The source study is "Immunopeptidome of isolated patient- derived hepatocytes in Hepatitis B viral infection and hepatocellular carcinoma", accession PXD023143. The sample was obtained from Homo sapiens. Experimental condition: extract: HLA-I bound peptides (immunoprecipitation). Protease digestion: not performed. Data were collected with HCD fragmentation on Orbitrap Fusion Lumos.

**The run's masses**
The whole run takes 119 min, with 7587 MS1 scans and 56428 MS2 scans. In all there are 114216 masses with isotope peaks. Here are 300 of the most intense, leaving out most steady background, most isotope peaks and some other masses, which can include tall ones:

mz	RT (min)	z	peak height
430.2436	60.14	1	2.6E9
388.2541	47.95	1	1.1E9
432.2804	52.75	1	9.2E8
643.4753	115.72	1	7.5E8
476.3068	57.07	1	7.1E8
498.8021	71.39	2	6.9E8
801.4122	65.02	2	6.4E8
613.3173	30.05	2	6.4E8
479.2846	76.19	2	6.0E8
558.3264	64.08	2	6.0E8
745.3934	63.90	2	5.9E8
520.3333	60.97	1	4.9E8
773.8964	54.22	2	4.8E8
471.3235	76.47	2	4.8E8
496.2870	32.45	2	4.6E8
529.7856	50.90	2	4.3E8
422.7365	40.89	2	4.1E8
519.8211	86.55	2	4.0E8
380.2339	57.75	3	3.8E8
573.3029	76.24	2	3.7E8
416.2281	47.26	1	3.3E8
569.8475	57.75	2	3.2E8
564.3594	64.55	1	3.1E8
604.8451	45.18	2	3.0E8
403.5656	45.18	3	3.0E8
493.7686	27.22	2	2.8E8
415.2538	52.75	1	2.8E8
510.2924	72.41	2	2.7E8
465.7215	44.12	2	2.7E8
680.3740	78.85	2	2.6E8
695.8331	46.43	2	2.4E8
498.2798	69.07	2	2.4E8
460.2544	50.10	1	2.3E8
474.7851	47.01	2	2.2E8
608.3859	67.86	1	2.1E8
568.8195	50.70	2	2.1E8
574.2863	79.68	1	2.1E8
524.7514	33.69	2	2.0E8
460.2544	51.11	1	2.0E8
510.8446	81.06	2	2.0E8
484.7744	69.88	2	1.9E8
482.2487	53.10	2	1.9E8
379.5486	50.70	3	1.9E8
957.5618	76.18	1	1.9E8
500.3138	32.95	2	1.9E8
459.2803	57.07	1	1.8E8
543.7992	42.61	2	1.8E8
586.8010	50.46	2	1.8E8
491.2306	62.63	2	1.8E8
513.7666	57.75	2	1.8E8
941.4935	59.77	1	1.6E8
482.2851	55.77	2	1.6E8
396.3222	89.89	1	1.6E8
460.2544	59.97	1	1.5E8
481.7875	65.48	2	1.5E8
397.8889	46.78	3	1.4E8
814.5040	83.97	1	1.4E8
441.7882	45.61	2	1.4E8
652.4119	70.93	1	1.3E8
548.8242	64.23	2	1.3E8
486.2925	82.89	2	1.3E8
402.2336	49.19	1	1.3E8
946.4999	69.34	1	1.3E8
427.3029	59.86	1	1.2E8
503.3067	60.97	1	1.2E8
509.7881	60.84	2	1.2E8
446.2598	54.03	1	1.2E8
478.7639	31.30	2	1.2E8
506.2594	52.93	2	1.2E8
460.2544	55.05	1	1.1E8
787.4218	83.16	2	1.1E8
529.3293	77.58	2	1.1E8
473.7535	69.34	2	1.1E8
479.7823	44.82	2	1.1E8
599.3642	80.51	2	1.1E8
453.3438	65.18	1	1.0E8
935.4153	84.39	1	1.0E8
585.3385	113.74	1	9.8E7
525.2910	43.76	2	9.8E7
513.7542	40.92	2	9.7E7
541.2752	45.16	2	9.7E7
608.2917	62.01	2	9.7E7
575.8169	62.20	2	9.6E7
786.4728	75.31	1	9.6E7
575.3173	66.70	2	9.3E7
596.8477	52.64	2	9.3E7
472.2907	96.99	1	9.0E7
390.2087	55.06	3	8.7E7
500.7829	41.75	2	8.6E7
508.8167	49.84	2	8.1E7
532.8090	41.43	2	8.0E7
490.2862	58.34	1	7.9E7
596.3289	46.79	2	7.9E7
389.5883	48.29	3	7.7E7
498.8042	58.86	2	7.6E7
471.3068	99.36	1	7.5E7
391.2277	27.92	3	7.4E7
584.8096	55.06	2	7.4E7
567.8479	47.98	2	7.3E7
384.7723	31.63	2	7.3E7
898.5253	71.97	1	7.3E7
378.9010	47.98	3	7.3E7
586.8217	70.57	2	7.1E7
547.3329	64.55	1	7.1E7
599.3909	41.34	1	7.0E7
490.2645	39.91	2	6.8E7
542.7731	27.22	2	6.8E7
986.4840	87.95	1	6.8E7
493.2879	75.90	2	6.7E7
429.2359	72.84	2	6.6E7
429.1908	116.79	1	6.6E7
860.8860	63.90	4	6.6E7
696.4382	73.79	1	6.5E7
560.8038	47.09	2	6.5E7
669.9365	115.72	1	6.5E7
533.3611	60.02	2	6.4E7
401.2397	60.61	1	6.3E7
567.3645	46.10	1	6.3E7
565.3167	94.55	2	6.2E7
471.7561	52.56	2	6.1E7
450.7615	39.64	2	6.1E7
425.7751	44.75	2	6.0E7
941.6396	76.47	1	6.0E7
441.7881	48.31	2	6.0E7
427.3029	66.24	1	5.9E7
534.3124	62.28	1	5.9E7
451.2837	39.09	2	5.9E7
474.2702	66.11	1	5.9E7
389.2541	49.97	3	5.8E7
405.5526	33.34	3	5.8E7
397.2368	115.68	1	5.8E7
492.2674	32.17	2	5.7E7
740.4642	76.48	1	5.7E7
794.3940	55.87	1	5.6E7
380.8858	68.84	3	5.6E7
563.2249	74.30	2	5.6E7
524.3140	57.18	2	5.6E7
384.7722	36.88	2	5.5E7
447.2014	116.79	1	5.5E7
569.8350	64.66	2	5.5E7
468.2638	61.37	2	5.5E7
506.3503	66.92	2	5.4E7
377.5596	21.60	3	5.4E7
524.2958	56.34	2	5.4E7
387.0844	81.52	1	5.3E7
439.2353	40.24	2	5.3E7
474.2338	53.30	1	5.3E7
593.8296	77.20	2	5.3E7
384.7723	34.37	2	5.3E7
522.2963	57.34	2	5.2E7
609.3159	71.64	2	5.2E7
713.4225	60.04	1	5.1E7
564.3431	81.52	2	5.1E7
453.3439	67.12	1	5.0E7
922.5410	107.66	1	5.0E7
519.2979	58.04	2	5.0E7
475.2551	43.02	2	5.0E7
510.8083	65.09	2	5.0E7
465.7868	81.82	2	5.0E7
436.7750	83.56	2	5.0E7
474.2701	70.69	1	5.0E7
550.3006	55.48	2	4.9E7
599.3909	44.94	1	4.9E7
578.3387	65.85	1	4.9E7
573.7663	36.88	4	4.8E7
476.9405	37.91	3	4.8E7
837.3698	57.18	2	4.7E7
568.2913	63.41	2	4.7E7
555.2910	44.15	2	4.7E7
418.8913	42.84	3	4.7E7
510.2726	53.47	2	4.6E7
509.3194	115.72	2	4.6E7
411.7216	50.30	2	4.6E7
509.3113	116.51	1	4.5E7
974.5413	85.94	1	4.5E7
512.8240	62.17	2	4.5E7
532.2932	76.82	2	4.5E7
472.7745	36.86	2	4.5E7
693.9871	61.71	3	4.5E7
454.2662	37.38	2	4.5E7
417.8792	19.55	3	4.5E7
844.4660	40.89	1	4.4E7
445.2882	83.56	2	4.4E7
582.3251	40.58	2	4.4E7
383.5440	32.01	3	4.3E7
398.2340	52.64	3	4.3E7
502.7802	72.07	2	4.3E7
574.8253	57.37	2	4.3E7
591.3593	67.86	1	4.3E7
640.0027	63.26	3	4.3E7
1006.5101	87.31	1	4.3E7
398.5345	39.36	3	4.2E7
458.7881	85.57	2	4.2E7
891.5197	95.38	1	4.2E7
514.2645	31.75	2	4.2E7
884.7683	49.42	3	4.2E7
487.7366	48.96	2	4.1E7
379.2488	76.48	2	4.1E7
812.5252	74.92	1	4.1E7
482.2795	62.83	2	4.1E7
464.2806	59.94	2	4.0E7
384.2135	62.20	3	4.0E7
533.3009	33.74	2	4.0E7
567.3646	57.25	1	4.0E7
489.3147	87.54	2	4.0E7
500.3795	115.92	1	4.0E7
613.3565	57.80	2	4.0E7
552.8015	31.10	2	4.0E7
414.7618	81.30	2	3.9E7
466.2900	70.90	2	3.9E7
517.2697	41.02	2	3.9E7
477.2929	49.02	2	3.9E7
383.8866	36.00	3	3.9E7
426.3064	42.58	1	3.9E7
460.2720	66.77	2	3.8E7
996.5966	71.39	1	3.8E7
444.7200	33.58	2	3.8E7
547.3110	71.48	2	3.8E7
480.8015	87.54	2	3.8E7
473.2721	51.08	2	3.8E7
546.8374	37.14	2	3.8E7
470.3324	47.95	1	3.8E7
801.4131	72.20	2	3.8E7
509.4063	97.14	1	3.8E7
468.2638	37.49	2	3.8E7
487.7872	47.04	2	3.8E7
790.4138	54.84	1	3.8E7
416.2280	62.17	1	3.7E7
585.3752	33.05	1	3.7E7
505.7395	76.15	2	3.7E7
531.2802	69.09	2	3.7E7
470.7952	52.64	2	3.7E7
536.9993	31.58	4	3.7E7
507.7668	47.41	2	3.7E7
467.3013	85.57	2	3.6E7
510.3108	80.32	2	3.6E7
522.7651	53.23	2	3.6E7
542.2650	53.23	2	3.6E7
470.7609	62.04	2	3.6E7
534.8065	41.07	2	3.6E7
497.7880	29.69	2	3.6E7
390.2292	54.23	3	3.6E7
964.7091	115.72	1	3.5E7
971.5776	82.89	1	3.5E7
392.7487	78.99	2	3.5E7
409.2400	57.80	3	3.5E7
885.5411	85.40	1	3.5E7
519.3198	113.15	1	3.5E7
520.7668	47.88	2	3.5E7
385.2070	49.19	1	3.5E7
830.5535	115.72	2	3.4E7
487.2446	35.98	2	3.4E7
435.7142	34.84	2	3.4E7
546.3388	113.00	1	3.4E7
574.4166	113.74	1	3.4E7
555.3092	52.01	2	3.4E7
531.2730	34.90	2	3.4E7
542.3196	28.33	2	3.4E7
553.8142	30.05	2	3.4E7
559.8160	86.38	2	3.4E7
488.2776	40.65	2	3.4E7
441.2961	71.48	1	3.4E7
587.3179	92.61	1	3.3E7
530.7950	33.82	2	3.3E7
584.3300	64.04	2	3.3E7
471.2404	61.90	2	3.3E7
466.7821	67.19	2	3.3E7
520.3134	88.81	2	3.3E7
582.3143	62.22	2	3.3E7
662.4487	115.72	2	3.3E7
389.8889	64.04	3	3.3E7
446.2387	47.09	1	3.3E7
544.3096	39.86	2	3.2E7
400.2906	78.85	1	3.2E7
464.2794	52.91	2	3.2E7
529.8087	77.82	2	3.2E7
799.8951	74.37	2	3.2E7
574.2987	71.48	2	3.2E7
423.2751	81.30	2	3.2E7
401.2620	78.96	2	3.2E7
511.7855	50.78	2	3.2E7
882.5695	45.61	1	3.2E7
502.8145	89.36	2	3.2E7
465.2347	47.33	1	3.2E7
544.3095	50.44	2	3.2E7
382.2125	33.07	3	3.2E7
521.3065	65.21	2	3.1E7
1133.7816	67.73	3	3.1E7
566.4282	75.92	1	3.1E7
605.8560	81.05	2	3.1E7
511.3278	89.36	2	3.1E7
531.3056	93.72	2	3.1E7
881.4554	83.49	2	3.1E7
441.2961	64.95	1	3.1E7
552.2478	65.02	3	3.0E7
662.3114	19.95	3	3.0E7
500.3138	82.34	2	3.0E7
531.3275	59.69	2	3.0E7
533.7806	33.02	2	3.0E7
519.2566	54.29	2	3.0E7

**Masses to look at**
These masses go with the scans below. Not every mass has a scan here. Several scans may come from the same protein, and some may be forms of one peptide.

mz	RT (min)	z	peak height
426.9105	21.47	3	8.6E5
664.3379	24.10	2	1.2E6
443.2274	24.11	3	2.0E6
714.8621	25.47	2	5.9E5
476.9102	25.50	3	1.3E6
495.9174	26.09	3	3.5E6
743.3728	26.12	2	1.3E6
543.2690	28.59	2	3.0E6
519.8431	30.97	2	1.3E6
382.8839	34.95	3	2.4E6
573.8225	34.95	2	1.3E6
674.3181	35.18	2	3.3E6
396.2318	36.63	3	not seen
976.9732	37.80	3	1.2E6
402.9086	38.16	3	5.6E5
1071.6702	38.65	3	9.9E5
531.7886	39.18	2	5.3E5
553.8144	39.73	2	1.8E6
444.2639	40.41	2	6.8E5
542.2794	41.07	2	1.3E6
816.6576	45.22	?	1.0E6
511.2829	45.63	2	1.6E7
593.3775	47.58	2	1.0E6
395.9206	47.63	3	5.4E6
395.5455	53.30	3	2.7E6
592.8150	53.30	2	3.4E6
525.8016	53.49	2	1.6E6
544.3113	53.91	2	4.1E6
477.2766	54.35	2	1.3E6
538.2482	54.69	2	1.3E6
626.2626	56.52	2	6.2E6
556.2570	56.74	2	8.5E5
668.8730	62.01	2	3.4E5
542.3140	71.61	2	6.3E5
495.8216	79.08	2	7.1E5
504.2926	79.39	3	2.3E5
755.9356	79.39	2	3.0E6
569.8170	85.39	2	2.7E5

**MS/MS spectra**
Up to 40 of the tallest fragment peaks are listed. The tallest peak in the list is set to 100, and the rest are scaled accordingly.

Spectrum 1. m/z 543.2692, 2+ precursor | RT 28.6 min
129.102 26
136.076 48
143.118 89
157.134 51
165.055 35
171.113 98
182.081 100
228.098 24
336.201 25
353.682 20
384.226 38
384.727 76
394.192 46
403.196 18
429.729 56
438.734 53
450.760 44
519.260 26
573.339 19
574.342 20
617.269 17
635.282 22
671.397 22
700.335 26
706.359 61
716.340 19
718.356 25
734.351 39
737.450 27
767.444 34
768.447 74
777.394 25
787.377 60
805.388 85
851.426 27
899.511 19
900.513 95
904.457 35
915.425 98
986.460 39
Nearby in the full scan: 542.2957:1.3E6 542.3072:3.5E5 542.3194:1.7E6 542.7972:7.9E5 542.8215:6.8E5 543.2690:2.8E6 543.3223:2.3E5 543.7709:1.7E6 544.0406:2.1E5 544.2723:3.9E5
Leading candidate: VASQKGM(ox)SVY
Certainty: 0.99
Protein: Calponin-3 (CNN3, Q15417)
Fragment assignments: y1 = 182.081, b2 = 171.113, y8 = 915.425, a2 = 143.118, b8 = 805.388, b8-H2O = 787.377, immonium Y = 136.076, b8-H2O++ = 394.192, y9 = 986.460, b9 = 904.457, y8-CH4SO = 851.426, y6 = 700.335, a8 = 777.394, b7 = 718.356, b8++ = 403.196

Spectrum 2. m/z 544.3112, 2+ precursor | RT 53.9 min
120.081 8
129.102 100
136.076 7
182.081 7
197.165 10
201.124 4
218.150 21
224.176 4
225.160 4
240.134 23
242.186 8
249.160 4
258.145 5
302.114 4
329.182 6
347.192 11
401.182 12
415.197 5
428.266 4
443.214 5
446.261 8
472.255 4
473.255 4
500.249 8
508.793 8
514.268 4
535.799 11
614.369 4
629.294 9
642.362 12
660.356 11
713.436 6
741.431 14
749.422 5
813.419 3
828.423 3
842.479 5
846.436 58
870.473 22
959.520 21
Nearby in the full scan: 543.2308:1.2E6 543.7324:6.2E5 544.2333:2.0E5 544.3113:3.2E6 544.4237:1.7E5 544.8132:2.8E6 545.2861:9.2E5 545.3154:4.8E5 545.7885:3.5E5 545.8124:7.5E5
Leading candidate: KIWDVVEKA
Certainty: 0.99
Protein: Complement C3 (C3, P01024)
Fragment assignments: y7 = 846.436, internal EK-H2O = 240.134, b7 = 870.473, y2 = 218.150, y8 = 959.520, b6 = 741.431, b5 = 642.362, internal WDV = 401.182, y6 = 660.356, parent-NH3++ = 535.799, y3 = 347.192, b2 = 242.186, y4 = 446.261, internal WDVV = 500.249, y3-H2O = 329.182, a6 = 713.436, a7 = 842.479, internal EK = 258.145, internal DVVE = 443.214, internal IWD = 415.197, internal WD = 302.114, y2-NH3 = 201.124, b3 = 428.266, internal IWDV = 514.268, b2-NH3 = 225.160, b2-H2O = 224.176, a5 = 614.369, y7-H2O = 828.423

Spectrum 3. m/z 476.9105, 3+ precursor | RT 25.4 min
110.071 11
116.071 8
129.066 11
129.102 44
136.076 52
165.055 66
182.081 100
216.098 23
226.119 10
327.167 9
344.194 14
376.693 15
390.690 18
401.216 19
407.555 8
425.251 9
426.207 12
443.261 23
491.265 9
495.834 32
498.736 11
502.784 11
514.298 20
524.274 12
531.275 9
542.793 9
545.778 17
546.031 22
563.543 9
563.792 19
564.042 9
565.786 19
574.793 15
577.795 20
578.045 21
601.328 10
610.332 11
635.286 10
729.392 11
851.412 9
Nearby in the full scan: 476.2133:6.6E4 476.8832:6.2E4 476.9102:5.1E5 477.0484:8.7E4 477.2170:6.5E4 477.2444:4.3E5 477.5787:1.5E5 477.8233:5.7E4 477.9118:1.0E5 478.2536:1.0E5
Relative to scan 1, this peptide measures about 343.19 Da heavier. Shared peaks include scan 1's y1. Moved by the same mass, divided by the ion's charge: scan 1's b2 to 514.298 (b5 here), b8++ to 574.793 (b11++ here).
Leading candidate: TNKVASQKGM(ox)SVY
Certainty: 0.99
Protein: Calponin-3 (CNN3, Q15417)
Fragment assignments: y1 = 182.081, immonium Y = 136.076, b4 = 443.261, b2 = 216.098, b5 = 514.298, internal SQKG = 401.216, b11-H2O++ = 565.786, b11++ = 574.793, b3 = 344.194, b7 = 729.392, b6 = 601.328, b10++ = 531.275, b4-H2O = 425.251, b3-NH3 = 327.167

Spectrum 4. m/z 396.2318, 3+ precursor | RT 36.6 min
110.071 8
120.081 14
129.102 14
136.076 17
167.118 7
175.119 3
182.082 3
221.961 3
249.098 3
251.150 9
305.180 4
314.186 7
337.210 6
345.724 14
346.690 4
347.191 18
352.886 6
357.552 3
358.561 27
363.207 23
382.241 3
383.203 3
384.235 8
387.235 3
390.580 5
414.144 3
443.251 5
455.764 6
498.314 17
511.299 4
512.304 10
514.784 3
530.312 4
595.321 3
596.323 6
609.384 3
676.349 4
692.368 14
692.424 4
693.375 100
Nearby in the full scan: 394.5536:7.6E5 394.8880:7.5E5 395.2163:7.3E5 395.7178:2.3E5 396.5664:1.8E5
Leading candidate: no confident match

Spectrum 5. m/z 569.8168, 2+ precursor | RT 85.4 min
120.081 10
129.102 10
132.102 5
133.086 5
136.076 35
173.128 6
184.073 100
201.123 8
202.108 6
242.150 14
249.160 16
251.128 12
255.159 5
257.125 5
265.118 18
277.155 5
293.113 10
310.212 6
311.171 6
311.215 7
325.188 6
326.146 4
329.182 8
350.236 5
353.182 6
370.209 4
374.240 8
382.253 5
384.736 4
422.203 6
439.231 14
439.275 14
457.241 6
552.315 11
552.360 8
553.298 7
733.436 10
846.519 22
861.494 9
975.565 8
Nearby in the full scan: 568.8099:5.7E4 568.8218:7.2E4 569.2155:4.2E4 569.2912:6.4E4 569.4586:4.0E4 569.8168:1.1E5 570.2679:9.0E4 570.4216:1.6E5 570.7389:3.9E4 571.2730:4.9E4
Leading candidate: YELGRLFQL
Certainty: 0.99
Protein: CCR4-NOT transcription complex subunit 6-like (CNOT6L, Q96LI5)
Fragment assignments: immonium Y = 136.076, y7 = 846.519, a2 = 265.118, y2-H2O = 242.150, y6 = 733.436, immonium F = 120.081, b2 = 293.113, y8 = 975.565, y1 = 132.102

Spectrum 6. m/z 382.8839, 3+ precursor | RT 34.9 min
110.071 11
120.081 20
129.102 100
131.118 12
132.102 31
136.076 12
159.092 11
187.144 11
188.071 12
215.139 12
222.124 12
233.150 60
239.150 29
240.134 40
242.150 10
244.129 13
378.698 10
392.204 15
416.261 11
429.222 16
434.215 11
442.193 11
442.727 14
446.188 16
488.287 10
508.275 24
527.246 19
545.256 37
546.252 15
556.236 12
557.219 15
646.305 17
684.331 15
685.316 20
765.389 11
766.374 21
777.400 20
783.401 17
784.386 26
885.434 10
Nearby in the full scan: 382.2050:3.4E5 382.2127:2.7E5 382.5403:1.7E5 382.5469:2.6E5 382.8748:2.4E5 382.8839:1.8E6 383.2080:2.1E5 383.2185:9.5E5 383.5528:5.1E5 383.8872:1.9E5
Leading candidate: IQKSDDKVTL
Certainty: 0.90
Protein: Complement C3 (C3, P01024)
Fragment assignments: y2 = 233.150, y1 = 132.102, b9++ = 508.275, y7 = 777.400, y2-H2O = 215.139, b2 = 242.150

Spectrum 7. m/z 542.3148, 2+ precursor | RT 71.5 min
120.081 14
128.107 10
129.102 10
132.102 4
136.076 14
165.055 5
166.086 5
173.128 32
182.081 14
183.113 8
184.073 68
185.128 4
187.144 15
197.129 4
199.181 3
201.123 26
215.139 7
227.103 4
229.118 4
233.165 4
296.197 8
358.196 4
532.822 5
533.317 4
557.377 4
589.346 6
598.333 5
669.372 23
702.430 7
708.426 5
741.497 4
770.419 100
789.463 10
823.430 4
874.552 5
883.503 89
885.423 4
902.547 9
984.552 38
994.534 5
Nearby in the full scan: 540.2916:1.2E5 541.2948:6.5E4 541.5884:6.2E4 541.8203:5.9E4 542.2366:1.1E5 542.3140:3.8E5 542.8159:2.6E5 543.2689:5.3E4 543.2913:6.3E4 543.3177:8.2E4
Leading candidate: VTITARFLY
Certainty: 0.99
Protein: Complement C3 (C3, P01024)
Fragment assignments: y6 = 770.419, y7 = 883.503, y8 = 984.552, a2 = 173.128, b2 = 201.123, y5 = 669.372, internal TI-CO = 187.144, y1 = 182.081, immonium F = 120.081, immonium Y = 136.076, b7 = 789.463, b8 = 902.547, b3-H2O = 296.197, b2-H2O = 183.113, internal TI = 215.139, y4 = 598.333, a8 = 874.552, internal TI-H2O = 197.129

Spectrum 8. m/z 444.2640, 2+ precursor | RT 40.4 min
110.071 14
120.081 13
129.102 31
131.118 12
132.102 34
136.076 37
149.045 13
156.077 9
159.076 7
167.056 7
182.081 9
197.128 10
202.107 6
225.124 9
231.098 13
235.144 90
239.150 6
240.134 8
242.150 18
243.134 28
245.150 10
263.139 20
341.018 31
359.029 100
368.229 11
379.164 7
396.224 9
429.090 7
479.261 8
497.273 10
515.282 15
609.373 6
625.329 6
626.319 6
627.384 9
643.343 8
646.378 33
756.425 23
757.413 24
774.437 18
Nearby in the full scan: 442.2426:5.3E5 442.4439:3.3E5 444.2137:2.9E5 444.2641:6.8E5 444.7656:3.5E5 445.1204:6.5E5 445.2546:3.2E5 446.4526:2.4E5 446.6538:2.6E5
Leading candidate: LQGKLSEL
Certainty: 0.55
Close rivals: IQKGVTEL - 0.30
Another sequence also explains some of the peaks.
Fragment assignments for the leading candidate: y1 = 132.102, y6 = 646.378, y2-H2O = 243.134, y7-NH3 = 757.413, b7 = 756.425, y7 = 774.437, b2 = 242.150, b2-NH3 = 225.124, b6 = 627.384, b6-H2O = 609.373

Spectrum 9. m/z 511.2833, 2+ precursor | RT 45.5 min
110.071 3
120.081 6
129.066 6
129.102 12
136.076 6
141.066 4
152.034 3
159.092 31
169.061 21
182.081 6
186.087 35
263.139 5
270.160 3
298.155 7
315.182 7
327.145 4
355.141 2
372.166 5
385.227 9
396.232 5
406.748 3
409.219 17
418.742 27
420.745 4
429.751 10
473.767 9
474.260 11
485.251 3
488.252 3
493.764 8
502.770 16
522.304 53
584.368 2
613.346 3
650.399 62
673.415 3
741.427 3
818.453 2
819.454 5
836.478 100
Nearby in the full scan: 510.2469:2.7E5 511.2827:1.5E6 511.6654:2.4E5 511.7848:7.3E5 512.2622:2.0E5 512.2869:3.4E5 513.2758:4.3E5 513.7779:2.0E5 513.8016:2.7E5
Leading candidate: GQWKIRAY
Certainty: 0.99
Protein: Complement C3 (C3, P01024)
Fragment assignments: y6 = 836.478, y5 = 650.399, y4 = 522.304, b2 = 186.087, immonium W = 159.092, y6++ = 418.742, b2-NH3 = 169.061, y3 = 409.219, parent-NH3++ = 502.770, y7-NH3++ = 474.260, b6++ = 385.227, internal WK = 315.182, immonium Y = 136.076, y1 = 182.081, b3 = 372.166, y6-NH3 = 819.454, b7++ = 420.745, b5 = 613.346, b3-NH3 = 355.141, internal WKIR = 584.368

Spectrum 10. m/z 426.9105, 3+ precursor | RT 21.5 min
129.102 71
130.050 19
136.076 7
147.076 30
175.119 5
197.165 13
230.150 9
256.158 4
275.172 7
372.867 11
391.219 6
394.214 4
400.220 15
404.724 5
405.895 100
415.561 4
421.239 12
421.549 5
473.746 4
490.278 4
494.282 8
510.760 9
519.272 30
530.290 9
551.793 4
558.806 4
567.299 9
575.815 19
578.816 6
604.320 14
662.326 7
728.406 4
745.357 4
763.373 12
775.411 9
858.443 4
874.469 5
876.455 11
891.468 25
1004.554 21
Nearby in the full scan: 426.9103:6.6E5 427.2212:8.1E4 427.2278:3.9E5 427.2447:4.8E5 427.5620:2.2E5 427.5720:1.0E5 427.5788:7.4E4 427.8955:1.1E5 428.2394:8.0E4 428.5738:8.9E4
Leading candidate: KIYDRQVTKQ
Certainty: 0.99
Protein: Transcriptional regulator ATRX (ATRX, P46100)
Fragment assignments: y1 = 147.076, y8++ = 519.272, b8 = 1004.554, y1-NH3 = 130.050, y9++ = 575.815, parent-NH3+++ = 421.239, y8-NH3++ = 510.760, y9-NH3++ = 567.299, y2 = 275.172, immonium Y = 136.076, y7 = 874.469

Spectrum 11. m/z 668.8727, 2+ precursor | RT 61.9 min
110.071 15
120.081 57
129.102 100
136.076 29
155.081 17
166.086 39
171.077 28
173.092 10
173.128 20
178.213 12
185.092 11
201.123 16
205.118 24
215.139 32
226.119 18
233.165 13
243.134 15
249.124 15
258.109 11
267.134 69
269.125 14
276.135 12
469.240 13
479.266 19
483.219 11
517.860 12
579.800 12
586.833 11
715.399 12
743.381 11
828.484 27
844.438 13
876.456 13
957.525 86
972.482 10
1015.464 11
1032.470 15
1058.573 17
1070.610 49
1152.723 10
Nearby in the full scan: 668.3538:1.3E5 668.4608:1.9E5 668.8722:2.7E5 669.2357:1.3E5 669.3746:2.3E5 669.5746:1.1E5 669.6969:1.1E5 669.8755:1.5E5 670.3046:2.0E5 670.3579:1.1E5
Leading candidate: KIKSEEIEITF
Certainty: 0.95
Protein: Protein FAM50A (FAM50A, Q14320)
Fragment assignments: b8 = 957.525, y2 = 267.134, immonium F = 120.081, b9 = 1070.610, y1 = 166.086, internal IT = 215.139, b7 = 828.484, b8++ = 479.266, y2-H2O = 249.124, internal EI = 243.134, b6 = 715.399

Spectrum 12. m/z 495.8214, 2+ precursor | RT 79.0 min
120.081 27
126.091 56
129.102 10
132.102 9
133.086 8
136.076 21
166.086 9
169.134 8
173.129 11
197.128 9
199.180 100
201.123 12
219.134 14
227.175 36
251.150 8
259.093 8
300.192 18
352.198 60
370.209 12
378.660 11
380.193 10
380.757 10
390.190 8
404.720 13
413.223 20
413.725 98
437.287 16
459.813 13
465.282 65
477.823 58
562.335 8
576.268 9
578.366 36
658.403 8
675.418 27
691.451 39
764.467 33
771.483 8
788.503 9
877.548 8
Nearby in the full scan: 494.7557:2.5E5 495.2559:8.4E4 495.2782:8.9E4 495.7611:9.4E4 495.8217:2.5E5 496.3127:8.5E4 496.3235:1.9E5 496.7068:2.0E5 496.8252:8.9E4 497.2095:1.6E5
Leading candidate: LLLTHLPLA
Certainty: 0.55
Close rivals: LLTHLPLAL - 0.40
Another sequence also explains some of the peaks.
Protein: Complement C3 (C3, P01024), if the peptide is right
Fragment assignments for the leading candidate: a2 = 199.180, internal LLTH = 465.282, internal LTH = 352.198, b6 = 691.451, b2 = 227.175, b5 = 578.366, y7 = 764.467, y3 = 300.192, b7 = 788.503, y8 = 877.548

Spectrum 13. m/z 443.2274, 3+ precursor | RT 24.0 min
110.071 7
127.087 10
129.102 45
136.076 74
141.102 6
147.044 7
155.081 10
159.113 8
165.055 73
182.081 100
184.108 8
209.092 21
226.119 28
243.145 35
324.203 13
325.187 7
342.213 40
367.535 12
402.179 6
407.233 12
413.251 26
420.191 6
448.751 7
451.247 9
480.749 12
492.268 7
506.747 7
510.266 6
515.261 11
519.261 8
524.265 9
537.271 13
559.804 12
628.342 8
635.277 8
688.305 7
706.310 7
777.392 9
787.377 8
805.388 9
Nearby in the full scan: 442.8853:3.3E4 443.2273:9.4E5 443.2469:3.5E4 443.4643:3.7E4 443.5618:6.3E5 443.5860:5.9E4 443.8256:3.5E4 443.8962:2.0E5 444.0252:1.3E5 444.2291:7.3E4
Compared with scan 3, the neutral mass is about 101.05 Da lighter. Recurring here: that scan's y1. Shifted by that mass, divided by the ion's charge: scan 3's b3 to 243.145 (b2 here), b4 to 342.213 (b3 here), b5 to 413.251 (b4 here), b7 to 628.342 (b6 here), b10++ to 480.749 (b9++ here).
Leading candidate: NKVASQKGM(ox)SVY
Certainty: 0.99
Protein: Calponin-3 (CNN3, Q15417)
Fragment assignments: y1 = 182.081, immonium Y = 136.076, b3 = 342.213, b2 = 243.145, b2-NH3 = 226.119, b4 = 413.251, b3-H2O = 324.203, b9++ = 480.749, b8++ = 407.233, b10-H2O++ = 515.261, b10++ = 524.265, b6 = 628.342, b3-NH3 = 325.187, internal KGM(ox)S = 420.191

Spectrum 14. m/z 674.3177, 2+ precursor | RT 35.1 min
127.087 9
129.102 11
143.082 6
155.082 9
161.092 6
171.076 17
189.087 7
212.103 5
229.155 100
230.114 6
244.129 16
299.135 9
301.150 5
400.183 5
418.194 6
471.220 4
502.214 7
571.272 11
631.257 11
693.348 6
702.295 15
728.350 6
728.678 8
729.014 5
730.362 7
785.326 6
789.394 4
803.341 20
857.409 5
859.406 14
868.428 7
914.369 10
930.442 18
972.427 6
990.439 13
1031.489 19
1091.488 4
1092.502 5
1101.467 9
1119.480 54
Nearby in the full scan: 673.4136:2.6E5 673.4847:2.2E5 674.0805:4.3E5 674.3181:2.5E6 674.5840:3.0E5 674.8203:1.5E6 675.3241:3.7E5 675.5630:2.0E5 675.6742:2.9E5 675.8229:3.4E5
Leading candidate: STQTAEDKEEPL
Certainty: 0.99
Protein: Heat shock protein 75 kDa, mitochondrial (TRAP1, Q12931)
Fragment assignments: y2 = 229.155, b10 = 1119.480, y9 = 1031.489, y8 = 930.442, b2-H2O = 171.076, internal DK = 244.129, y7 = 859.406, b9 = 990.439, y10-H2O++ = 571.272, b3-H2O = 299.135, b10-H2O = 1101.467, y6 = 730.362, internal EDKE = 502.214, b2 = 189.087, internal TQ = 230.114, a2 = 161.092, b4 = 418.194, b9-H2O = 972.427, b4-H2O = 400.183, internal TQ-H2O = 212.103, internal QTA = 301.150, a10 = 1091.488, b5-H2O = 471.220

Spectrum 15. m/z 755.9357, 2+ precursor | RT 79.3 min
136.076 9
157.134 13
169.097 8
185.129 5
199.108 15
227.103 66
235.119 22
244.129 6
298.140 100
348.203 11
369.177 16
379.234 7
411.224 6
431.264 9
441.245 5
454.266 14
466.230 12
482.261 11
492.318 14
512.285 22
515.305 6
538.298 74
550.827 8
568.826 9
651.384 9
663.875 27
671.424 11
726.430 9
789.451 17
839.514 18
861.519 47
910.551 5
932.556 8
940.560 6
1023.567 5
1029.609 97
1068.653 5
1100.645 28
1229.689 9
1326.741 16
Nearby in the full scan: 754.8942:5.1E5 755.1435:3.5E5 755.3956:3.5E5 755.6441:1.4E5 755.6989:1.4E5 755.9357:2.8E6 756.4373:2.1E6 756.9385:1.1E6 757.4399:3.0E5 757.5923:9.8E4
Leading candidate: ALPEAPAPLLPHITA
Certainty: 0.99
Protein: Bcl-2-like protein 13 (BCL2L13, Q9BXK5)
Fragment assignments: internal PEA = 298.140, y10 = 1029.609, y5 = 538.298, internal PE = 227.103, y8 = 861.519, y11 = 1100.645, y13++ = 663.875, internal PH = 235.119, internal EAPA = 369.177, y13 = 1326.741, internal PE-CO = 199.108, internal PAPLL = 492.318, a5 = 454.266, a2 = 157.134, internal PEAPA = 466.230, b5 = 482.261, internal LPH = 348.203, internal PLLPHI = 671.424, y12 = 1229.689, y8++ = 431.264, y6 = 651.384, y11++ = 550.827, y9 = 932.556, internal AP = 169.097, internal PAPL = 379.234, b4 = 411.224, y10++ = 515.305, b2 = 185.129, y4 = 441.245

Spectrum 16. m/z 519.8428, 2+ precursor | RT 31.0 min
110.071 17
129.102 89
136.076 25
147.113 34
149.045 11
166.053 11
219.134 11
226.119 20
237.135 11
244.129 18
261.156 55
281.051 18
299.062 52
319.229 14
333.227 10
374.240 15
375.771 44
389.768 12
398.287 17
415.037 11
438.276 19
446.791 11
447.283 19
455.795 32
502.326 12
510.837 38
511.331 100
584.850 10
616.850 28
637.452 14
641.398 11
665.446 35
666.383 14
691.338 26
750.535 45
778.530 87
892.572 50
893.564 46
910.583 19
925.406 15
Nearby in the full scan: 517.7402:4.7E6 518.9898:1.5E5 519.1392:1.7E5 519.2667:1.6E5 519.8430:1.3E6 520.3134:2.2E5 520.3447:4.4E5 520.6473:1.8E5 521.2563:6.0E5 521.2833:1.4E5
Leading candidate: RLKGPLLNK
Certainty: 0.99
Protein: Complement C3 (C3, P01024)
Fragment assignments: parent-NH3++ = 511.331, y1-H2O = 129.102, b7 = 778.530, y2 = 261.156, b8 = 892.572, a7 = 750.535, parent-H2O++ = 510.837, b6 = 665.446, y1 = 147.113, y2-NH3 = 244.129, b3 = 398.287, y3 = 374.240, a6 = 637.452, b7++ = 389.768, b8++ = 446.791, y6 = 641.398, b6++ = 333.227

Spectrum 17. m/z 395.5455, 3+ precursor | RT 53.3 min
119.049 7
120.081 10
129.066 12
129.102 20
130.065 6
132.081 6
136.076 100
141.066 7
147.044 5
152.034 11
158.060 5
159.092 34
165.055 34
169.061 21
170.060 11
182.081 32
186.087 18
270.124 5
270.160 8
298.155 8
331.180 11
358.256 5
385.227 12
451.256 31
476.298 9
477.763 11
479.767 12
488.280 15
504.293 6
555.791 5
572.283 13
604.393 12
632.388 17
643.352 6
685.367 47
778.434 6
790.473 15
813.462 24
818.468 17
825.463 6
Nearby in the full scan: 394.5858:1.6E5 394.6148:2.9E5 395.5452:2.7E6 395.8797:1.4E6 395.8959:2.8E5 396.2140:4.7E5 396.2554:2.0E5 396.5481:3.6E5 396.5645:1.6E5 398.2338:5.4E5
Relative to scan 9, this peptide measures about 163.06 Da heavier. Shared peaks include scan 9's b2, b6++ and y1. Moved by the same mass: that scan's y3 to 572.283 (y4 here), y4 to 685.367 (y5 here), y5 to 813.462 (y6 here).
Leading candidate: GQWKIRAYY
Certainty: 0.99
Protein: Complement C3 (C3, P01024)
Fragment assignments: immonium Y = 136.076, y5 = 685.367, immonium W = 159.092, y1 = 182.081, y6 = 813.462, b2-NH3 = 169.061, b2 = 186.087, y4 = 572.283, b6++ = 385.227, internal IRAY = 504.293, y8-NH3++ = 555.791

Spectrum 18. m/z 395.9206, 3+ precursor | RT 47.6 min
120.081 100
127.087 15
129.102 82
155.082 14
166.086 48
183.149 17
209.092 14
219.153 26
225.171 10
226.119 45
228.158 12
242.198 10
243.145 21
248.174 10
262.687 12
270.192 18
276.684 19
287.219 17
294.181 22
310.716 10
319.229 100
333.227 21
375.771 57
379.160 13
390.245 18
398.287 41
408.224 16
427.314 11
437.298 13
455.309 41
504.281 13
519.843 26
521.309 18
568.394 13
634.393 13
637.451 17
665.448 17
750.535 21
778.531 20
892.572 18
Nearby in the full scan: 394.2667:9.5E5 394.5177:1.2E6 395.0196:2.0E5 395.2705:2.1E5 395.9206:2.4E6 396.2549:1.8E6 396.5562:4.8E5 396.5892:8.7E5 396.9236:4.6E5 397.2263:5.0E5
Compared with scan 16, the neutral mass is about 147.07 Da heavier. The peaks in common include that scan's b3, b6, b6++, b7 and b8. Moved by the same mass: scan 16's y1 to 294.181 (y2 here), y2 to 408.224 (y3 here), y3 to 521.309 (y4 here).
Leading candidate: RLKGPLLNKF
Certainty: 0.99
Protein: Complement C3 (C3, P01024)
Fragment assignments: immonium F = 120.081, y1 = 166.086, b3 = 398.287, b4 = 455.309, b4-H2O++ = 219.153, y2 = 294.181, a7 = 750.535, internal NK = 243.145, b6++ = 333.227, b7 = 778.531, b5++ = 276.684, b8 = 892.572, parent-NH3+++ = 390.245, b2 = 270.192, y4 = 521.309, a6 = 637.451, b6 = 665.448, y3 = 408.224, b2-NH3++ = 127.087, internal GP = 155.082, y4-NH3 = 504.281, b4-H2O = 437.298, y5 = 634.393, b4++ = 228.158, a4 = 427.314, a2 = 242.198

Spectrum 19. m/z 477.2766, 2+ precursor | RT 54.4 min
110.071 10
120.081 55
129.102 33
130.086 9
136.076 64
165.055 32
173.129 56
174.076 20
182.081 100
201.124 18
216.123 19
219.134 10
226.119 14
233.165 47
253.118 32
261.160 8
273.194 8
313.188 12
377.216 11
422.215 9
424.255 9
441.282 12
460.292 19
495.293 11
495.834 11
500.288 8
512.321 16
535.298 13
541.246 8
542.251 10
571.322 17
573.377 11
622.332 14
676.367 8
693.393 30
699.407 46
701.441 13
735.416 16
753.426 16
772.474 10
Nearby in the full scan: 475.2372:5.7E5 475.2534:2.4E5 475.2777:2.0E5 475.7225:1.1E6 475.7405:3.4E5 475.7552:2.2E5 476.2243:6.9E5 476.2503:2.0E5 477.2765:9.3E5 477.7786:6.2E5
Leading candidate: FIKAIQAY
Certainty: 0.99
Protein: Calponin-3 (CNN3, Q15417)
Fragment assignments: y1 = 182.081, immonium Y = 136.076, immonium F = 120.081, a2 = 233.165, y2 = 253.118, y6 = 693.393, b4 = 460.292, b6 = 701.441, internal AIQ = 313.188, internal KAIQ = 441.282, b5 = 573.377, b7 = 772.474, b2 = 261.160, y6-NH3 = 676.367

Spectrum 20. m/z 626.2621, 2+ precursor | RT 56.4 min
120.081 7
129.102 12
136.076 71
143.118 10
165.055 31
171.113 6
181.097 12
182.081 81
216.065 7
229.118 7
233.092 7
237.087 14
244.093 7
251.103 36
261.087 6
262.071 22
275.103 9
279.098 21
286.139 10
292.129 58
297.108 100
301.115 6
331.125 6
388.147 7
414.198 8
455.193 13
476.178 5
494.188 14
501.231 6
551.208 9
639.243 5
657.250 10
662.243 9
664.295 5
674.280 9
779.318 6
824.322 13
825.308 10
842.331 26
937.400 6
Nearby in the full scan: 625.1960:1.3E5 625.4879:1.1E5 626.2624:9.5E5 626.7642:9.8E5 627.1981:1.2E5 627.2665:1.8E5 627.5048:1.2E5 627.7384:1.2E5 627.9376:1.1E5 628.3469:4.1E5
Leading candidate: YQYSDQGIDY
Certainty: 0.99
Protein: Calponin-3 (CNN3, Q15417)
Fragment assignments: y2 = 297.108, y1 = 182.081, immonium Y = 136.076, b2 = 292.129, internal YS = 251.103, b7 = 842.331, y2-H2O = 279.098, internal QYSD = 494.188, b3 = 455.193, b7-H2O = 824.322, b5 = 657.250, internal GID = 286.139, internal GI-CO = 143.118, b7-NH3 = 825.308, b2-NH3 = 275.103, internal DQGI = 414.198, internal DQ = 244.093, internal SDQG = 388.147, internal ID = 229.118, internal YS-H2O = 233.092, internal GI = 171.113, y7-H2O = 779.318, b8-H2O = 937.400, internal SDQ = 331.125, internal DQG = 301.115, b5-H2O = 639.243

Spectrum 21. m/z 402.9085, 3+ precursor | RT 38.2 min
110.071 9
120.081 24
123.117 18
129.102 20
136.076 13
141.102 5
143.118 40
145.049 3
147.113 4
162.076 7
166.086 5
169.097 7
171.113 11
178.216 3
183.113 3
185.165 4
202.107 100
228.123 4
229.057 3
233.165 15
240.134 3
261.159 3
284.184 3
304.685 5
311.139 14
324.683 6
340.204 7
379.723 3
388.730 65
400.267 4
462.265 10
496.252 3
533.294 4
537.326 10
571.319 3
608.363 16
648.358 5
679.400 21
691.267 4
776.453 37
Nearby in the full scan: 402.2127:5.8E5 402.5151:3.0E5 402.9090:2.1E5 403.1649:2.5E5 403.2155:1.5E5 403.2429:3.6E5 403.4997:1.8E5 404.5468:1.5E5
Leading candidate: AVLFPAAHRPK
Certainty: 0.99
Protein: Protein FAM180A (FAM180A, Q6UWF9)
Fragment assignments: y7++ = 388.730, a2 = 143.118, y7 = 776.453, immonium F = 120.081, y6 = 679.400, y1-H2O = 129.102, y5 = 608.363, internal LF-CO = 233.165, b2 = 171.113, y8++ = 462.265, y4 = 537.326, immonium H = 110.071, internal PA = 169.097, y6++ = 340.204, internal PA-CO = 141.102, y5++ = 304.685, y3 = 400.267, internal PAAHR = 533.294, y1 = 147.113, internal PAA = 240.134, internal LF = 261.159

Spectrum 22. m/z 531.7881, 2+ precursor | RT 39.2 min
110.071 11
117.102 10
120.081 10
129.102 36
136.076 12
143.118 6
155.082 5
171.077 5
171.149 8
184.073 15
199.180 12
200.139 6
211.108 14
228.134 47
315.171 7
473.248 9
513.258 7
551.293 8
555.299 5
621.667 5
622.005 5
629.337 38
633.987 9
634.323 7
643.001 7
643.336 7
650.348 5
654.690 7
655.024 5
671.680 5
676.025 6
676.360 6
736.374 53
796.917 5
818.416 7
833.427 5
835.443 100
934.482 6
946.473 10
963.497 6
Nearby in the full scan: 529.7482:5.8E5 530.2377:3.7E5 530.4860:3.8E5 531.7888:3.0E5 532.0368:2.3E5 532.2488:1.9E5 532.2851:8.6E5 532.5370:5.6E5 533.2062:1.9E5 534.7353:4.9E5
Leading candidate: VQVGQQRTF
Certainty: 0.99
Protein: Complement C3 (C3, P01024)
Fragment assignments: y7 = 835.443, y6 = 736.374, b2 = 228.134, b2-NH3 = 211.108, immonium F = 120.081, y8-NH3 = 946.473, y8-H2O++ = 473.248, y4 = 551.293, y7-NH3 = 818.416, y8 = 963.497, a2 = 200.139

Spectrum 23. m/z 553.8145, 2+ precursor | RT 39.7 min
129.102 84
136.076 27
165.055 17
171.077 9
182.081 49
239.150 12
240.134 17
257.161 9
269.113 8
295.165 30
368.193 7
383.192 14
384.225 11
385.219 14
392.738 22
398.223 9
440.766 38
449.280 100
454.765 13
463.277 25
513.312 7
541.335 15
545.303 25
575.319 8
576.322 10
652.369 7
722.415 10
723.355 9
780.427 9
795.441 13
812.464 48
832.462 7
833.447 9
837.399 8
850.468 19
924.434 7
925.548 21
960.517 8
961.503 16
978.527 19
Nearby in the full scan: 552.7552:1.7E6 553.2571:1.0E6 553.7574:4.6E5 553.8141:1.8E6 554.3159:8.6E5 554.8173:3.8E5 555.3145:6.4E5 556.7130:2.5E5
Leading candidate: KQQKEGLLY
Certainty: 0.99
Protein: DnaJ homolog subfamily B member 12 (DNAJB12, Q9NXW2)
Fragment assignments: y1 = 182.081, b7 = 812.464, y2 = 295.165, immonium Y = 136.076, parent-NH3++ = 545.303, b8++ = 463.277, b8 = 925.548, y7 = 850.468, y8 = 978.527, b2-NH3 = 240.134, y8-NH3 = 961.503, b3 = 385.219, b8-NH3++ = 454.765, b7-NH3 = 795.441, b2-H2O = 239.150, y6 = 722.415, y7-NH3 = 833.447, b2 = 257.161, b7-NH3++ = 398.223, y8-H2O = 960.517, y7-H2O = 832.462, b4 = 513.312, b3-NH3 = 368.193

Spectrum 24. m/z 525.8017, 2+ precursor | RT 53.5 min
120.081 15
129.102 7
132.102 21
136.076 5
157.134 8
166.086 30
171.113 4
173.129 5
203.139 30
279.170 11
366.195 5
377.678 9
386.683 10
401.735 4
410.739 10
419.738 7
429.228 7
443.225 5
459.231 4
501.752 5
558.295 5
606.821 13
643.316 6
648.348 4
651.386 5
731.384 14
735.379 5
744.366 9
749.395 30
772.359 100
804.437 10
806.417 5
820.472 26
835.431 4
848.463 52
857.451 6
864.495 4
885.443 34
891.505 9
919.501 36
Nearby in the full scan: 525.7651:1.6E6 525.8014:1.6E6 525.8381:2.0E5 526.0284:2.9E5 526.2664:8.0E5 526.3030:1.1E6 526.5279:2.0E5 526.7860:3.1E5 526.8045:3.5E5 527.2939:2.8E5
Leading candidate: LQRSYTVAI
Certainty: 0.99
Protein: Complement C3 (C3, P01024)
Fragment assignments: b7 = 848.463, b8 = 919.501, y2 = 203.139, b6 = 749.395, a7 = 820.472, y1 = 132.102, b6-H2O = 731.384, a8 = 891.505, immonium Y = 136.076, b6-H2O++ = 366.195, b5 = 648.348
Further peaks fit a co-eluting peptide: SQRSPSELF (2+, m/z 525.77): y1 = 166.086, y2 = 279.170, b4 = 459.231, b6 = 643.316, b7 = 772.359, y7 = 835.431, b8 = 885.443

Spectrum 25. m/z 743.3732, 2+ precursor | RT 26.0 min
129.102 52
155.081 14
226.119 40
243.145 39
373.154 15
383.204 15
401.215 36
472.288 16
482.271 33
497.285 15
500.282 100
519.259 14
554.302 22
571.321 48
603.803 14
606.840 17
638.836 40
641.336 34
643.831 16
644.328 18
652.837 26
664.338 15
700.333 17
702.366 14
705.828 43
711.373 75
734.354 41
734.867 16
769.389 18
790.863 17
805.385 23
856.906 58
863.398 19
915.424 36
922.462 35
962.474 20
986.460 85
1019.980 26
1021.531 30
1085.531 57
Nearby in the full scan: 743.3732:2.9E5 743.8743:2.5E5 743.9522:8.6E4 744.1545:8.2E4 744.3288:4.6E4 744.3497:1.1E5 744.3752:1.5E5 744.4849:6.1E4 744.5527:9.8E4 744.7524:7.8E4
Against scan 3, the neutral mass is about 57.02 Da heavier. Shifted by that mass: scan 3's b3 to 401.215 (b4 here), b4 to 500.282 (b5 here), b5 to 571.321 (b6 here).
Leading candidate: GTNKVASQKGM(ox)SVY
Certainty: 0.90
Protein: Calponin-3 (CNN3, Q15417)
Fragment assignments: b5 = 500.282, y9 = 986.460, parent-CH4SO++ = 711.373, y10 = 1085.531, b6 = 571.321, internal NK = 243.145, y8 = 915.424, b4 = 401.215, y9-CH4SO = 922.462, b5-H2O = 482.271, y10-CH4SO = 1021.531, b13++ = 652.837, b8-NH3 = 769.389, b13-NH3++ = 644.328, y6 = 700.333, a5 = 472.288, b13-H2O++ = 643.831, y12++ = 664.338, b4-H2O = 383.204

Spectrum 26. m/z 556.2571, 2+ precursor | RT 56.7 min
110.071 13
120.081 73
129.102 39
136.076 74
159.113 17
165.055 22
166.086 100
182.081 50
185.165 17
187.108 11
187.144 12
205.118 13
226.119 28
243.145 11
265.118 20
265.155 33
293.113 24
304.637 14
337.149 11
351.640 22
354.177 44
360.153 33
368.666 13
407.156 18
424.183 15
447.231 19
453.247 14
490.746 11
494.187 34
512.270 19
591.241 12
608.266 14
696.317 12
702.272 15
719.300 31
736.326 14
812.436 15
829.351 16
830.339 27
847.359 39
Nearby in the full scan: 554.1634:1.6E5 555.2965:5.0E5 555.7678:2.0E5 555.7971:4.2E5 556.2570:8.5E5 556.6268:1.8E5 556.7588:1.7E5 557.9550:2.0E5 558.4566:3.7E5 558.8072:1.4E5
Leading candidate: YENSPQQVF
Certainty: 0.99
Protein: Complement C3 (C3, P01024)
Fragment assignments: y1 = 166.086, immonium Y = 136.076, immonium F = 120.081, internal PQQ = 354.177, b7 = 847.359, b4 = 494.187, y2 = 265.155, b6 = 719.300, internal PQ = 226.119, b7-NH3 = 830.339, b2 = 293.113, a2 = 265.118, b3 = 407.156, b7-H2O = 829.351, b6-NH3 = 702.272, internal PQQV = 453.247, b5 = 591.241

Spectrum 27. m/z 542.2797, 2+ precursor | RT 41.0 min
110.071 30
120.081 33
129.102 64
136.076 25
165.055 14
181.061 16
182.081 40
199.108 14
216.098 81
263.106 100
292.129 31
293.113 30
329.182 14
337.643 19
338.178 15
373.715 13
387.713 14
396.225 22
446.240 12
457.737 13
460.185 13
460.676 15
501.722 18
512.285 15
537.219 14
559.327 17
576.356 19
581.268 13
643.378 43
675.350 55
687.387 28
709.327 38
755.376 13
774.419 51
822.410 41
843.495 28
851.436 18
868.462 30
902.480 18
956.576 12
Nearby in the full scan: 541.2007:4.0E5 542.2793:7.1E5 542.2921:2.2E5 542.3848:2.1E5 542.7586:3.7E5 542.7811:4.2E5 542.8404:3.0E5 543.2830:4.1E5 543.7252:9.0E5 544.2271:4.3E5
Leading candidate: SQLKAM(ox)VQY
Certainty: 0.99
Protein: Bridge-like lipid transfer protein family member 3B (BLTP3B, A0JNW5)
Fragment assignments: b2 = 216.098, b6 = 675.350, b7 = 774.419, y1 = 182.081, y2-H2O = 292.129, y2-NH3 = 293.113, y7 = 868.462, immonium Y = 136.076, y7-NH3 = 851.436, b8 = 902.480, b6++ = 338.178, b7++ = 387.713, b3 = 329.182, y6 = 755.376, internal KAM(ox)V = 446.240

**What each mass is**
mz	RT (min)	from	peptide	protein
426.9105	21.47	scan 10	KIYDRQVTKQ	ATRX
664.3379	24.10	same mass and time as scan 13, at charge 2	NKVASQKGM(ox)SVY	CNN3
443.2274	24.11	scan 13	NKVASQKGM(ox)SVY	CNN3
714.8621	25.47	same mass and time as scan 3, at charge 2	TNKVASQKGM(ox)SVY	CNN3
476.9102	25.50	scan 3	TNKVASQKGM(ox)SVY	CNN3
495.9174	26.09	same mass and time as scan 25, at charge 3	GTNKVASQKGM(ox)SVY	CNN3
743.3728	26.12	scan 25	GTNKVASQKGM(ox)SVY	CNN3
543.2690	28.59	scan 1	VASQKGM(ox)SVY	CNN3
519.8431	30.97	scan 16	RLKGPLLNK	C3
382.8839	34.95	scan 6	IQKSDDKVTL	C3
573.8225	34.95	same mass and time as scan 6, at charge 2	IQKSDDKVTL	C3
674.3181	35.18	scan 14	STQTAEDKEEPL	TRAP1
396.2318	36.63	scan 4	no label	-
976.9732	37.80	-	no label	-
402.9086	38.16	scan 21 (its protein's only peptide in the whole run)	AVLFPAAHRPK	FAM180A (rests on one peptide)
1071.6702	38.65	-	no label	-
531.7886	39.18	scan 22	VQVGQQRTF	C3
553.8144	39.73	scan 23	KQQKEGLLY	DNAJB12
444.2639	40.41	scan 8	LQGKLSEL (uncertain)	-
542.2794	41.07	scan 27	SQLKAM(ox)VQY	BLTP3B
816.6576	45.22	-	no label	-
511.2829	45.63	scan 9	GQWKIRAY	C3
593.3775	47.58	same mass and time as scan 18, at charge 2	RLKGPLLNKF	C3
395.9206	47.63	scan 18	RLKGPLLNKF	C3
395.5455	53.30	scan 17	GQWKIRAYY	C3
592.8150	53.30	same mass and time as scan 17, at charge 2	GQWKIRAYY	C3
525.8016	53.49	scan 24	LQRSYTVAI	C3
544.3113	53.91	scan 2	KIWDVVEKA	C3
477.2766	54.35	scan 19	FIKAIQAY	CNN3
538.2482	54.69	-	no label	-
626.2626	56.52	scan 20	YQYSDQGIDY	CNN3
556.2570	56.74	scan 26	YENSPQQVF	C3
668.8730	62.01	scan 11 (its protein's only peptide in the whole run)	KIKSEEIEITF	FAM50A (rests on one peptide)
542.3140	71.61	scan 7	VTITARFLY	C3
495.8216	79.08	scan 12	LLLTHLPLA (uncertain)	C3, if the peptide is right
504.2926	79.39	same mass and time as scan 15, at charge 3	ALPEAPAPLLPHITA	BCL2L13
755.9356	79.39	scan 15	ALPEAPAPLLPHITA	BCL2L13
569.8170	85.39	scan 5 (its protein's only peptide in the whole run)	YELGRLFQL	CNOT6L (rests on one peptide)

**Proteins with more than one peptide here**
- Scans 1, 3, 13, 19, 20 and 25: 6 peptides of Calponin-3 (CNN3, Q15417). These scans cover residues 89-96, 248-261 and 320-329 of its 329 residues.
- Scans 2, 6, 7, 9, 16, 17, 18, 22, 24 and 26: 10 peptides of Complement C3 (C3, P01024). These scans cover residues 202-218, 253-261, 615-623, 1183-1191, 1201-1210, 1520-1529 and 1576-1584 of its 1663 residues. Scan 12 may belong here too.